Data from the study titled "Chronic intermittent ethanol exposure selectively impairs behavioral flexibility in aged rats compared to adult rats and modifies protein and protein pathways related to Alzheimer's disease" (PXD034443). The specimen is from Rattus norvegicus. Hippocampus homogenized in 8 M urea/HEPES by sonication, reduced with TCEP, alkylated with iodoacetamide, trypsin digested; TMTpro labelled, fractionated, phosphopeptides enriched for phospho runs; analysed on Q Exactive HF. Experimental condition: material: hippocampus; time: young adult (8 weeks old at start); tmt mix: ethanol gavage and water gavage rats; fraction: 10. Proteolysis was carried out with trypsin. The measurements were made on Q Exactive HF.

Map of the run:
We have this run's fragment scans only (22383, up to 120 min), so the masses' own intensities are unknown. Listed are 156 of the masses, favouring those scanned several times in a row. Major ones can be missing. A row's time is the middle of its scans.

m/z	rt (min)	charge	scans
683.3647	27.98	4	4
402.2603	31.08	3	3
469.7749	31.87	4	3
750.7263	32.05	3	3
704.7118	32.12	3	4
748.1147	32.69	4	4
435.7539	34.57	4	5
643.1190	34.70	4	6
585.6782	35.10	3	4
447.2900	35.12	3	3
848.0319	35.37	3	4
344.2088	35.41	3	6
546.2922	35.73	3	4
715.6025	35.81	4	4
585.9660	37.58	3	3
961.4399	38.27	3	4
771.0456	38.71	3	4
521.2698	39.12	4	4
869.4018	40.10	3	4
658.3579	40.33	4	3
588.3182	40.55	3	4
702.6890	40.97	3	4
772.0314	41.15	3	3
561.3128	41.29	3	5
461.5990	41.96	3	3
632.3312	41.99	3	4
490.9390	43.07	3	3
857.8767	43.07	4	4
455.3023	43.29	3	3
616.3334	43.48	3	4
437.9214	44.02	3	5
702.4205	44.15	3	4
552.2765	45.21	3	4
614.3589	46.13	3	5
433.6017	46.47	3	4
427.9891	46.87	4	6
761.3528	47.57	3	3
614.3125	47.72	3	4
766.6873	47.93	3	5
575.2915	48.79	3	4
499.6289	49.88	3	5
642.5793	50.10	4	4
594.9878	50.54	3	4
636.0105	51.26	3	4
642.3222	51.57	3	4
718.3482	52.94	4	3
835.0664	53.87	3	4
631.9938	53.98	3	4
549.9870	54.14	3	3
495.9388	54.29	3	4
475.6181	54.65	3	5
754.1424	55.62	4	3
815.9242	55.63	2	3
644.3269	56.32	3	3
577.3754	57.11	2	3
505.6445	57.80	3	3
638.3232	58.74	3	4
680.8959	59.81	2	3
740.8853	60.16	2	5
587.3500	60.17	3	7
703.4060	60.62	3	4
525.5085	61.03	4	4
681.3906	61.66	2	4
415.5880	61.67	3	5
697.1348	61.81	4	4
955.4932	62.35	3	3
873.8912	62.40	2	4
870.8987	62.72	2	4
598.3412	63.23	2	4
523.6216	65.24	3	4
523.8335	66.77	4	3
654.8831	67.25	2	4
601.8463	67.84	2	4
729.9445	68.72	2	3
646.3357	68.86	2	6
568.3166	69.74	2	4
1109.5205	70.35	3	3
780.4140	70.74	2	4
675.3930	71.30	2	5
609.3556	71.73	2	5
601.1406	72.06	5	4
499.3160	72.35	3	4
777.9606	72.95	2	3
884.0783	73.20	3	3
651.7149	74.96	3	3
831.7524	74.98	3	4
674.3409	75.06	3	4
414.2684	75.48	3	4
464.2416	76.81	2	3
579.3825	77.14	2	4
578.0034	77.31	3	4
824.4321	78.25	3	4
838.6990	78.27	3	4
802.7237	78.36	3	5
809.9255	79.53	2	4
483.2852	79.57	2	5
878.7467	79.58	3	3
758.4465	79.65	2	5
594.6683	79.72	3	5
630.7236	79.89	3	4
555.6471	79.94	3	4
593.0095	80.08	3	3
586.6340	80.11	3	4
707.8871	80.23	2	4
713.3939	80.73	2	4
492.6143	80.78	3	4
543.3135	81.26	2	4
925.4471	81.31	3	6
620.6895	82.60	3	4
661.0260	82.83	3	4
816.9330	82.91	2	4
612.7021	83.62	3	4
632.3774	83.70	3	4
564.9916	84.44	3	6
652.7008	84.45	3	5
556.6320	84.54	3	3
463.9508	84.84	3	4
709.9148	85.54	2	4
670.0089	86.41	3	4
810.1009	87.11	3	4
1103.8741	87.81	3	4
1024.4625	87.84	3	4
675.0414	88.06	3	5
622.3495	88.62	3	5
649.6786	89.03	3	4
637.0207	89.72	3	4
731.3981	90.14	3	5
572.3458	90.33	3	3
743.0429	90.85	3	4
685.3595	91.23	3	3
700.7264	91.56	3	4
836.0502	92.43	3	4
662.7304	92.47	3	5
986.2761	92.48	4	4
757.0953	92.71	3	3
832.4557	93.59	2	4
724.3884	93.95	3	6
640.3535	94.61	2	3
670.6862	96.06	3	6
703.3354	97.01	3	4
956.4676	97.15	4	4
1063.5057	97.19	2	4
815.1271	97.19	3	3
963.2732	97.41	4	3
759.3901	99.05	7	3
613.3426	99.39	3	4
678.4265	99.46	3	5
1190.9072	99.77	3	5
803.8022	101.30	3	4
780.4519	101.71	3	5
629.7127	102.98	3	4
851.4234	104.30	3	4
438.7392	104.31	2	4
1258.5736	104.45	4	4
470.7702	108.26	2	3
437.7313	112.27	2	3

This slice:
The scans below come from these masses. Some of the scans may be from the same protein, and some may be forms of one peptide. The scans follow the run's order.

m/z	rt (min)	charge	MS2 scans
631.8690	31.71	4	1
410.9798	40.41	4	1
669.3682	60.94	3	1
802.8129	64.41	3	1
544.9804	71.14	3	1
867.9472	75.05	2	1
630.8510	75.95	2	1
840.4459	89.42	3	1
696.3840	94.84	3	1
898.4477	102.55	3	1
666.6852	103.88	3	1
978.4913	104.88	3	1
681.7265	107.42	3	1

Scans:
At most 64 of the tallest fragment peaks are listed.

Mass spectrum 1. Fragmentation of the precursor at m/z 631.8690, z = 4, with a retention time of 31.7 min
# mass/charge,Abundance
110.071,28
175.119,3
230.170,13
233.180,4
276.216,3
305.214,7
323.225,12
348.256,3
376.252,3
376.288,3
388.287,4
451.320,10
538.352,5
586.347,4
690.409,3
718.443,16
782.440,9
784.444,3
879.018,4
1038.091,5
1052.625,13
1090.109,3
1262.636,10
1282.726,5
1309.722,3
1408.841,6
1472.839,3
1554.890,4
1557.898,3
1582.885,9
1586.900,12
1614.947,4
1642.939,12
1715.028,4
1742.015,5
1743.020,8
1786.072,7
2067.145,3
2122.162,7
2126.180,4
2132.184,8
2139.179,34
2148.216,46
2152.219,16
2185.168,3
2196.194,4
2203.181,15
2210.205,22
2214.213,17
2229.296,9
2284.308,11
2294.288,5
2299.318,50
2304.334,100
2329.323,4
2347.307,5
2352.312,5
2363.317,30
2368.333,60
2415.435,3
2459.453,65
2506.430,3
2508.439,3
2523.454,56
Assignments: y1 +K(tmtpro) 451.320, y2 +S 538.352, y4 +PM(ox) 782.440, y8 1472.839, b1 +(tmtpro)-A 376.252, b4 +K(tmtpro)ED 1052.625, b8 1743.020, y4-CH4SO 718.443, y8-CH4SO 1408.841, y11-NH3 2132.184, a1 348.256, a8 1715.028, whole tag 305.214
Likeliest peptide: (tmtpro)-AK(tmtpro)EDSGNK(tmtpro)PM(ox)SK(tmtpro)
Certainty: fairly confident

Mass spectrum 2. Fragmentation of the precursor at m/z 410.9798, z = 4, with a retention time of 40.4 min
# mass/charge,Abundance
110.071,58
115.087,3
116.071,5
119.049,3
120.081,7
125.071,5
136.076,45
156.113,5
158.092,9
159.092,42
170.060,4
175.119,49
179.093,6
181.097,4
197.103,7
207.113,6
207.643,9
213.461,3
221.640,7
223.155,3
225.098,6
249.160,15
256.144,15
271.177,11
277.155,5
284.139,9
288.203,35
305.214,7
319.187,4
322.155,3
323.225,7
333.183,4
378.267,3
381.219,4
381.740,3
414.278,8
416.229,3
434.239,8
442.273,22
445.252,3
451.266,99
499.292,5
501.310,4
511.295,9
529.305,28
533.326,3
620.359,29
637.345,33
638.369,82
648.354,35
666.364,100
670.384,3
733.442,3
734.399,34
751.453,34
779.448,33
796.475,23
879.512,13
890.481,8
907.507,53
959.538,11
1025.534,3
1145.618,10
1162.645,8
Assignments: y1 +R 175.119, y2 +L 288.203, y3 +Y 451.266, y4 +W 637.345, y5 +P 734.399, b1 +(tmtpro)-H 442.273, b1^2 221.640, b2 +S 529.305, b3 +H 666.364, b4 +I 779.448, b5 +Q 907.507, y1-NH3 158.092, y2-NH3 271.177, y3-NH3 434.239, b2-H2O 511.295, b3-H2O 648.354, b4-H2O^2 381.219, b5-NH3 890.481, b5-H2O^2 445.252, a1 414.278, a2 501.310, a3 638.369, a4 751.453, a5 879.512, int(SH-CO) 197.103, int(SH) 225.098, int(YL-CO) 249.160, int(PW-CO) 256.144, int(YL) 277.155, int(PW) 284.139, imm H 110.071, imm Y 136.076, imm W 159.092, whole tag 305.214
Likeliest peptide: (tmtpro)-HSHIQPWYLR
Certainty: confident

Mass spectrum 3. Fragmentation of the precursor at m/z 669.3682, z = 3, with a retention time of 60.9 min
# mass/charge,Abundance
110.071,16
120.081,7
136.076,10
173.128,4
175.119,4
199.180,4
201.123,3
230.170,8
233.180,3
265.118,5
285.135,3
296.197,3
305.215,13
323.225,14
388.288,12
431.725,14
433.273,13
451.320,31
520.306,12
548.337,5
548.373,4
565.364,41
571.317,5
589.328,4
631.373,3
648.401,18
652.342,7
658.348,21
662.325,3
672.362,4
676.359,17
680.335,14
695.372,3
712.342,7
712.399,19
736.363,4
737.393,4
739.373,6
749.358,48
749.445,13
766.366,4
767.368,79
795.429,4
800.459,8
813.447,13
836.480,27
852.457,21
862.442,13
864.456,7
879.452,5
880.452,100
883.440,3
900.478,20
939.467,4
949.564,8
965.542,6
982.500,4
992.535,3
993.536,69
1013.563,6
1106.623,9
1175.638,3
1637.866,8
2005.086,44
Assignments: y1 +K(tmtpro) 451.320, y2 +N 565.364, y3 +M(ox) 712.399, y4 +T 813.447, y5 +S 900.478, y6 +I 1013.563, b1 +(tmtpro)-Q 433.273, b2 +S 520.306, b3 +C(cam) 680.335, b4 +S 767.368, b5 +I 880.452, b6 +L 993.536, b7 +I 1106.623, y2-NH3 548.337, y3-CH4SO 648.401, y3-NH3 695.372, y4-CH4SO 749.445, y4-H2O 795.429, y5-CH4SO 836.480, y6-CH4SO 949.564, b3-H2O 662.325, b4-H2O 749.358, b5-H2O 862.442, b8-H2O 1175.638, a3 652.342, a4 739.373, a5 852.457, a6 965.542, int(SI-CO) 173.128, int(SI) 201.123, whole tag 305.215
Likeliest peptide: (tmtpro)-QSC(cam)SILISTM(ox)NK(tmtpro)
Certainty: confident

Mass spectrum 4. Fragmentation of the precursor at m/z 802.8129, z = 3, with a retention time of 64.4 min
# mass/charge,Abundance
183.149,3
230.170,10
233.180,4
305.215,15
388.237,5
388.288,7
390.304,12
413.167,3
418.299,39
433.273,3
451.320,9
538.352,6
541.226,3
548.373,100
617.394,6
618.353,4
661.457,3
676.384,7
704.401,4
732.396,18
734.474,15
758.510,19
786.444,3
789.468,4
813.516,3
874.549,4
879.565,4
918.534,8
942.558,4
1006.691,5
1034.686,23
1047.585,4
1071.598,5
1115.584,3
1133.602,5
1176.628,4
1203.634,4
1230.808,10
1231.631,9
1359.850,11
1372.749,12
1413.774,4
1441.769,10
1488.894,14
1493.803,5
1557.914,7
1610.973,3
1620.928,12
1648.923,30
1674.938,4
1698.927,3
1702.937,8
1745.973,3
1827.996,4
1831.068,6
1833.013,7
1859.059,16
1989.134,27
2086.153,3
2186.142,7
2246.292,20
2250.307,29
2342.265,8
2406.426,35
Assignments: y1 +K(tmtpro) 451.320, y2 +P 548.373, y3 +I 661.457, y4 +P 758.510, y5 +C(cam) 918.534, y6 +E 1047.585, y7 +E 1176.628, y9 +PV 1372.749, y12 +PSK(tmtpro) 1989.134, b1 +(tmtpro)-L 418.299, b4 +PSK(tmtpro) 1034.686, b6 +PV 1230.808, b7 +E 1359.850, b8 +E 1488.894, b9 +C(cam) 1648.923, b10 +P 1745.973, b11 +I 1859.059, a1 390.304, a4 1006.691, a9 1620.928, a11 1831.068, precursor 2406.426, int(PSK(tmtpro)) 617.394, int(PSK(tmtpro)PV) 813.516, int(PSK(tmtpro)PVE) 942.558, whole tag 305.215
Likeliest peptide: (tmtpro)-LPSK(tmtpro)PVEEC(cam)PIPK(tmtpro)
Certainty: confident

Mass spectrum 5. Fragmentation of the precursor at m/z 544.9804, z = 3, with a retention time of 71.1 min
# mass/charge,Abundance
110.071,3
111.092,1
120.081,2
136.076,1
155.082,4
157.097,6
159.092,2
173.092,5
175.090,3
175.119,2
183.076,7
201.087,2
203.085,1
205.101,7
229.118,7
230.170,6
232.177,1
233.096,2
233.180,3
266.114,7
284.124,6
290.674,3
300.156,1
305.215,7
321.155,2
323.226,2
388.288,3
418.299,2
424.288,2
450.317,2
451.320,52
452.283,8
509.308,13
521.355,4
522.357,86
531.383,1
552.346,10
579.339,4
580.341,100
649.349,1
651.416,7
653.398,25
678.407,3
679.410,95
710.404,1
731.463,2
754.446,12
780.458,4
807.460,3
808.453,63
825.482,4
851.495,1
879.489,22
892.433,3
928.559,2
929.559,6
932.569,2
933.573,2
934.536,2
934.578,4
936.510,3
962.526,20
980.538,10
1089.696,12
Assignments: y1 +K(tmtpro) 451.320, y2 +A 522.357, y3 +M 653.398, y4 +T 754.446, y5 +A 825.482, b1 +(tmtpro)-F 452.283, b2 +G 509.308, b3 +A 580.341, b4 +V 679.410, b5 +E 808.453, b6 +A 879.489, b7 +T 980.538, y6-H2O 936.510, b7-H2O 962.526, a1 424.288, a3 552.346, a4 651.416, a5 780.458, a6 851.495, int(AT-H2O) 155.082, int(AT) 173.092, int(MA-CO) 175.090, int(EA-H2O) 183.076, int(EA) 201.087, int(MA) 203.085, int(TM-CO) 205.101, int(VE) 229.118, int(TM) 233.096, int(AVE) 300.156, imm F 120.081, whole tag 305.215
Likeliest peptide: (tmtpro)-FGAVEATMAK(tmtpro)
Certainty: confident

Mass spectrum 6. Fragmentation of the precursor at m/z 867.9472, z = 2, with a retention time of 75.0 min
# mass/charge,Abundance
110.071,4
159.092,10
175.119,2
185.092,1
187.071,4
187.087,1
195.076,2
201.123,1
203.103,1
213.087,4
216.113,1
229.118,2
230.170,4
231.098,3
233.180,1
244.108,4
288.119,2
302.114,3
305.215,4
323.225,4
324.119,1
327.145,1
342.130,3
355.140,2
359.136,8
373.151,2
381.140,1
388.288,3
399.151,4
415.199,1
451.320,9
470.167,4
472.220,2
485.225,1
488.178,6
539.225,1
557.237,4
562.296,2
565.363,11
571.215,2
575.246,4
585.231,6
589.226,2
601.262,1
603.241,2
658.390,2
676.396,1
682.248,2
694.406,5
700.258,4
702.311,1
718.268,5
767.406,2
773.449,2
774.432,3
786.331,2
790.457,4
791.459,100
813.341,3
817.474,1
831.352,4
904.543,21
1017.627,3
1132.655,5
Assignments: y1 +K(tmtpro) 451.320, y2 +N 565.363, y3 +E 694.406, y4 +P 791.459, y5 +L 904.543, y6 +I 1017.627, y7 +D 1132.655, b2 +ET 231.098, b5 +EGW 603.241, b6 +D 718.268, b7 +I 831.352, y3-H2O 676.396, y4-H2O 773.449, y4-NH3 774.432, b2-H2O 213.087, b3-H2O 342.130, b4-H2O 399.151, b5-H2O 585.231, b6-H2O 700.258, b7-H2O 813.341, a2 203.103, a5 575.246, int(EG) 187.071, int(DI-CO) 201.123, int(GW-CO) 216.113, int(DI) 229.118, int(GW) 244.108, int(TEG) 288.119, int(WD) 302.114, int(EGW-H2O) 355.140, int(GWD) 359.136, int(EGW) 373.151, int(WDI) 415.199, int(GWDI) 472.220, int(EGWD) 488.178, imm W 159.092, whole tag 305.215
Likeliest peptide: ETEGWDILPENK(tmtpro)
Certainty: confident

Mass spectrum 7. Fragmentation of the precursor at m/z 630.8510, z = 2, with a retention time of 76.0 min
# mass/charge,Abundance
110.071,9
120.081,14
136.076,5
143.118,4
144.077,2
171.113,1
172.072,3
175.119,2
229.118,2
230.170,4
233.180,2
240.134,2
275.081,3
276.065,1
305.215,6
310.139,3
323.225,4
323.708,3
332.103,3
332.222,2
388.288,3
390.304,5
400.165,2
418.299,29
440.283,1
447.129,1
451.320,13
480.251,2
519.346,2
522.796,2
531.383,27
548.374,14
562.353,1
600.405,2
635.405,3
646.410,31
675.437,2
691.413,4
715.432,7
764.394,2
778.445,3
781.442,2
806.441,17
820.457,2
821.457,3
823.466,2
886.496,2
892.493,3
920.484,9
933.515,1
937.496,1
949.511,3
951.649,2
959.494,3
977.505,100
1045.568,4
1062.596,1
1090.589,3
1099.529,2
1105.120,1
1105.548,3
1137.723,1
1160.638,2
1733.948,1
Assignments: no ion series assigned
Likeliest peptide: unassigned

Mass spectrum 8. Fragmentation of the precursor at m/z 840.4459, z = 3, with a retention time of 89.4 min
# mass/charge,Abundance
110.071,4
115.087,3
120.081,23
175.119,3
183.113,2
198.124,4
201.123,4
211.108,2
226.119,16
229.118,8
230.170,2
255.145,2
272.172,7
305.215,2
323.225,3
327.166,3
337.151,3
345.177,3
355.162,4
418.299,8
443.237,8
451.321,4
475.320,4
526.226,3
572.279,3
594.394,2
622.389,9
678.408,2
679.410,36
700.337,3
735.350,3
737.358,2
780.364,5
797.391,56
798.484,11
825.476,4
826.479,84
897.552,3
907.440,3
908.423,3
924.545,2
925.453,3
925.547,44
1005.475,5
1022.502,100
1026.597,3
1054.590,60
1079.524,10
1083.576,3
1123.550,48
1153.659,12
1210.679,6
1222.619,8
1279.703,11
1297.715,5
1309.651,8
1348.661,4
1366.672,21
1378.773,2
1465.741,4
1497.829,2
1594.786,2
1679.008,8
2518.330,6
Assignments: y1 +R 175.119, y2 +P 272.172, y4 +GN 443.237, y5 +E 572.279, y6 +Q 700.337, y7 +P 797.391, y8 +Q 925.453, y9 +P 1022.502, y10 +T 1123.550, y11 +V 1222.619, y12 +S 1309.651, y13 +G 1366.672, y14 +V 1465.741, y15 +E 1594.786, b1 +(tmtpro)-L 418.299, b2 +G 475.320, b3 +F 622.389, b4 +G 679.410, b5 +F 826.479, b6 +V 925.547, b7 +E 1054.590, b8 +V 1153.659, b9 +G 1210.679, b10 +S 1297.715, b12 +VT 1497.829, y2-NH3 255.145, y7-NH3 780.364, y8-H2O 907.440, y8-NH3 908.423, y9-NH3 1005.475, y13-H2O 1348.661, b10-H2O 1279.703, b11-H2O 1378.773, a3 594.394, a5 798.484, a6 897.552, a7 1026.597, int(VT-H2O) 183.113, int(PQ-CO) 198.124, int(VT) 201.123, int(VE-H2O) 211.108, int(PQ) 226.119, int(VE) 229.118, int(TPQ) 327.166, int(PQE-H2O) 337.151, int(GSVT) 345.177, int(PQE) 355.162, int(PQEGN) 526.226, imm F 120.081, whole tag 305.215
Likeliest peptide: (tmtpro)-LGFGFVEVGSVTPQPQEGNPR
Certainty: confident

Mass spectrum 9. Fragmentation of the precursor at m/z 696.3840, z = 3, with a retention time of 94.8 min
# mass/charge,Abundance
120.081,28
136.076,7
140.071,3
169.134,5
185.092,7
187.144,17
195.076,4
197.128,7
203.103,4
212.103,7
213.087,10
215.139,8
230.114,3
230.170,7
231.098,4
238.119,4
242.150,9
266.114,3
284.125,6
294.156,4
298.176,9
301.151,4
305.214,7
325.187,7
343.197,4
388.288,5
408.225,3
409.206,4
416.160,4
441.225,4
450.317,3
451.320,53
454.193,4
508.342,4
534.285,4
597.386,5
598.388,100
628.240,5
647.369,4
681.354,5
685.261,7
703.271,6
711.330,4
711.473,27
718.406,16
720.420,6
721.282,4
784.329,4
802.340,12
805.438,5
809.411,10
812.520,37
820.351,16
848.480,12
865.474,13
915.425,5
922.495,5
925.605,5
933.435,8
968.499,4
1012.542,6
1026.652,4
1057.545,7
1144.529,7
Assignments: y1 +K(tmtpro) 451.320, y2 +F 598.388, y3 +L 711.473, y4 +T 812.520, y5 +L 925.605, y6 +T 1026.652, b2 +ET 231.098, b7 721.282, b8 +V 820.351, b9 +L 933.435, b2-H2O 213.087, b3-H2O 284.125, b7-H2O 703.271, b8-H2O 802.340, b9-H2O 915.425, b11-H2O 1144.529, a2 203.103, int(TL-CO) 187.144, int(TL-H2O) 197.128, int(QT-H2O) 212.103, int(TL) 215.139, int(QT) 230.114, int(LQ) 242.150, int(LQT-H2O) 325.187, int(LQT) 343.197, imm F 120.081, whole tag 305.214
Likeliest peptide: ETAC(cam)TTGVLQTLTLFK(tmtpro)
Certainty: confident

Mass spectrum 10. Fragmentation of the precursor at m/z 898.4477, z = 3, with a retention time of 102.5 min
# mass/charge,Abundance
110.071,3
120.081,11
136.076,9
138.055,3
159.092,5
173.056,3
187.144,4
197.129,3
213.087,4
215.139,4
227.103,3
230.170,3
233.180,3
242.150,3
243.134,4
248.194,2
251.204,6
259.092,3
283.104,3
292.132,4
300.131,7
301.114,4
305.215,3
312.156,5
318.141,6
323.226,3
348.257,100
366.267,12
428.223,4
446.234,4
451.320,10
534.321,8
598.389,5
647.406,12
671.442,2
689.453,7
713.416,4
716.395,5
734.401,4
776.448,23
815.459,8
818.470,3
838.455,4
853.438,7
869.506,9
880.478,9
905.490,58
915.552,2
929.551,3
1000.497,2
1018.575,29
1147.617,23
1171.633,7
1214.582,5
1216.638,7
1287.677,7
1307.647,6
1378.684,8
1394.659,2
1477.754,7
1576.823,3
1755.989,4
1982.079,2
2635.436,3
Assignments: y3 +QGN 318.141, y7 716.395, b2 +(tmtpro)-TQ 534.321, b3 +L 647.406, b4 +E 776.448, b5 +E 905.490, b6 +L 1018.575, b7 +E 1147.617, b8 +C(cam) 1307.647, b9 +A 1378.684, b10 +V 1477.754, b11 +V 1576.823, y2-NH3 173.056, y3-H2O 300.131, y3-NH3 301.114, whole tag 305.215
Likeliest peptide: (tmtpro)-TQLEELEC(cam)AVVNDGDALTIQGN
Certainty: confident

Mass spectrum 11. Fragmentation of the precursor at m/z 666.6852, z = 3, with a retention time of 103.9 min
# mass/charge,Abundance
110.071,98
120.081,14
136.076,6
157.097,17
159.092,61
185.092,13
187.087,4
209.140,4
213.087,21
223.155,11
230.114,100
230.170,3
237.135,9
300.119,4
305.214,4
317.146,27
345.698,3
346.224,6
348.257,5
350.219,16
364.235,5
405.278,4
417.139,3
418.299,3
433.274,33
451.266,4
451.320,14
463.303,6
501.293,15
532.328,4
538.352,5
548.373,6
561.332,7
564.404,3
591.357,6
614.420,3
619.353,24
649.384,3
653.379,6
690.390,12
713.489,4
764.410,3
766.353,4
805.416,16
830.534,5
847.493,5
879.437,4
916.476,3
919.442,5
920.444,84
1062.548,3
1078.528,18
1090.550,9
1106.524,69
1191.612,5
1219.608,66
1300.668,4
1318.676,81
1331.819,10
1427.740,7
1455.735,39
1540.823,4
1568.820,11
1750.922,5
Assignments: y2 +PN 230.114, y3 +S 317.146, b1 +(tmtpro)-Q 433.274, b2 +W 619.353, b3 +A 690.390, b4 +D 805.416, b5 +D 920.444, b6 +W 1106.524, b7 +L 1219.608, b8 +V 1318.676, b9 +H 1455.735, b10 +L 1568.820, y2-NH3 213.087, y3-NH3 300.119, b8-H2O 1300.668, b12-H2O 1750.922, a1 405.278, a2 591.357, a6 1078.528, a7 1191.612, a9 1427.740, a10 1540.823, int(SP-CO) 157.097, int(SP) 185.092, int(VH-CO) 209.140, int(VH) 237.135, int(LVH) 350.219, int(HLI) 364.235, int(DDW) 417.139, int(HLIS) 451.266, int(LVHL) 463.303, imm H 110.071, imm W 159.092, whole tag 305.214
Likeliest peptide: (tmtpro)-QWADDWLVHLISPN
Certainty: confident

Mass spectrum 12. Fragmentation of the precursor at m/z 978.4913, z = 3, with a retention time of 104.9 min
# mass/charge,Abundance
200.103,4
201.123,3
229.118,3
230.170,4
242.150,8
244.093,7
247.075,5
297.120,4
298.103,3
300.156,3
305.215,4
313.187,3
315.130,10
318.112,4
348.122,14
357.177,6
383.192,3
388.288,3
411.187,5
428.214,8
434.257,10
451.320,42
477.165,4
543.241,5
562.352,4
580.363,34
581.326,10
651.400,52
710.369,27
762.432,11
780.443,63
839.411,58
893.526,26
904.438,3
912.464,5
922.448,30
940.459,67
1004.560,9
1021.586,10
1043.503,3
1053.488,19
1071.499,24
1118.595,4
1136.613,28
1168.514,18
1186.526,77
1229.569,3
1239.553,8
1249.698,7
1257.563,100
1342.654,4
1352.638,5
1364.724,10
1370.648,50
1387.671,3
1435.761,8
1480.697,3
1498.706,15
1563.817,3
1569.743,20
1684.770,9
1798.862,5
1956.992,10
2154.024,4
Assignments: y1 +K(tmtpro) 451.320, y2 +E 580.363, y3 +A 651.400, y4 +E 780.443, y5 +L 893.526, y6 +Q 1021.586, y7 +D 1136.613, y8 +I 1249.698, y9 +D 1364.724, y10 +A 1435.761, y11 +Q 1563.817, b1 +(tmtpro)-E 434.257, b2 +F 581.326, b3 +E 710.369, b4 +E 839.411, b5 +T 940.459, b6 +M 1071.499, b7 +D 1186.526, b8 +A 1257.563, b9 +L 1370.648, b10 +Q 1498.706, b11 +A 1569.743, b12 +D 1684.770, b16 2154.024, y2-H2O 562.352, y4-H2O 762.432, y6-NH3 1004.560, y7-H2O 1118.595, b5-H2O 922.448, b6-H2O 1053.488, b7-H2O 1168.514, b8-H2O 1239.553, b9-H2O 1352.638, b10-H2O 1480.697, a5 912.464, a6 1043.503, a8 1229.569, a9 1342.654, int(QA) 200.103, int(DI-CO) 201.123, int(DI) 229.118, int(LQ) 242.150, int(DQ) 244.093, int(MD) 247.075, int(DAL) 300.156, int(ALQ) 313.187, int(QAD) 315.130, int(MDA) 318.112, int(TMD) 348.122, int(IDQ) 357.177, int(DALQ) 428.214, int(ETMD) 477.165, whole tag 305.215
Likeliest peptide: (tmtpro)-EFEETMDALQADIDQLEAEK(tmtpro)
Certainty: confident

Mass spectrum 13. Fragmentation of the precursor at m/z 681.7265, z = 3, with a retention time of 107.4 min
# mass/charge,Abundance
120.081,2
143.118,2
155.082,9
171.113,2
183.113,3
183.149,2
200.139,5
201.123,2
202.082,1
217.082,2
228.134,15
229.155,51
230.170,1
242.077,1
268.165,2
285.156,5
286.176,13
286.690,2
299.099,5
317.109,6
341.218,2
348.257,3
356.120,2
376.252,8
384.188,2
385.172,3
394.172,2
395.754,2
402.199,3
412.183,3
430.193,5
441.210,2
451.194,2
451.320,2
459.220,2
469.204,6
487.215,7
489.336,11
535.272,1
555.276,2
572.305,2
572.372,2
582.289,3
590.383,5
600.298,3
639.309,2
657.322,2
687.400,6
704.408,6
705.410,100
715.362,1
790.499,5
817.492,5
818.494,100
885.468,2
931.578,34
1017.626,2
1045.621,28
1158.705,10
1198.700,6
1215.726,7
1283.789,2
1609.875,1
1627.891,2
Assignments: no ion series assigned
Likeliest peptide: unknown

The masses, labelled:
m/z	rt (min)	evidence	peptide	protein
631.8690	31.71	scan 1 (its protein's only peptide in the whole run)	(tmtpro)-AK(tmtpro)EDSGNK(tmtpro)PM(ox)SK(tmtpro)	Smndc1 (rests on one peptide)
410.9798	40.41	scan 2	(tmtpro)-HSHIQPWYLR	Ptges2
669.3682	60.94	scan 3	(tmtpro)-QSC(cam)SILISTM(ox)NK(tmtpro)	Dctn1
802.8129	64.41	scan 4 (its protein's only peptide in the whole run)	(tmtpro)-LPSK(tmtpro)PVEEC(cam)PIPK(tmtpro)	Smcr8 (rests on one peptide)
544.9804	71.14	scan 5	(tmtpro)-FGAVEATMAK(tmtpro)	Ptges2
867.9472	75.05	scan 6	ETEGWDILPENK(tmtpro)	Dnpep
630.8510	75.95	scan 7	no label	-
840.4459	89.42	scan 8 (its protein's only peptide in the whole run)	(tmtpro)-LGFGFVEVGSVTPQPQEGNPR	Dhodh (rests on one peptide)
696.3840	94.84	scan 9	ETAC(cam)TTGVLQTLTLFK(tmtpro)	Dnpep
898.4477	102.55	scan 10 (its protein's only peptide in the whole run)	(tmtpro)-TQLEELEC(cam)AVVNDGDALTIQGN	Aftph (rests on one peptide)
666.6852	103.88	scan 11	(tmtpro)-QWADDWLVHLISPN	Ptges2
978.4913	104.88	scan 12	(tmtpro)-EFEETMDALQADIDQLEAEK(tmtpro)	Dctn1
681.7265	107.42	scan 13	no label	-

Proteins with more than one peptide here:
- Scans 2, 5 and 11: 3 peptides of Prostaglandin E synthase 2 (Ptges2, D4AE56). These scans cover residues 235-248, 269-278 and 355-364 of its 392 residues.
- Scans 3 and 12: 2 peptides of Dynactin subunit 1 (Dctn1, P28023). These scans cover residues 890-901 and 1010-1029 of its 1280 residues.
- Scans 6 and 9: 2 peptides of Aspartyl aminopeptidase (Dnpep, A6JW17). These scans cover residues 57-68 and 449-464 of its 480 residues.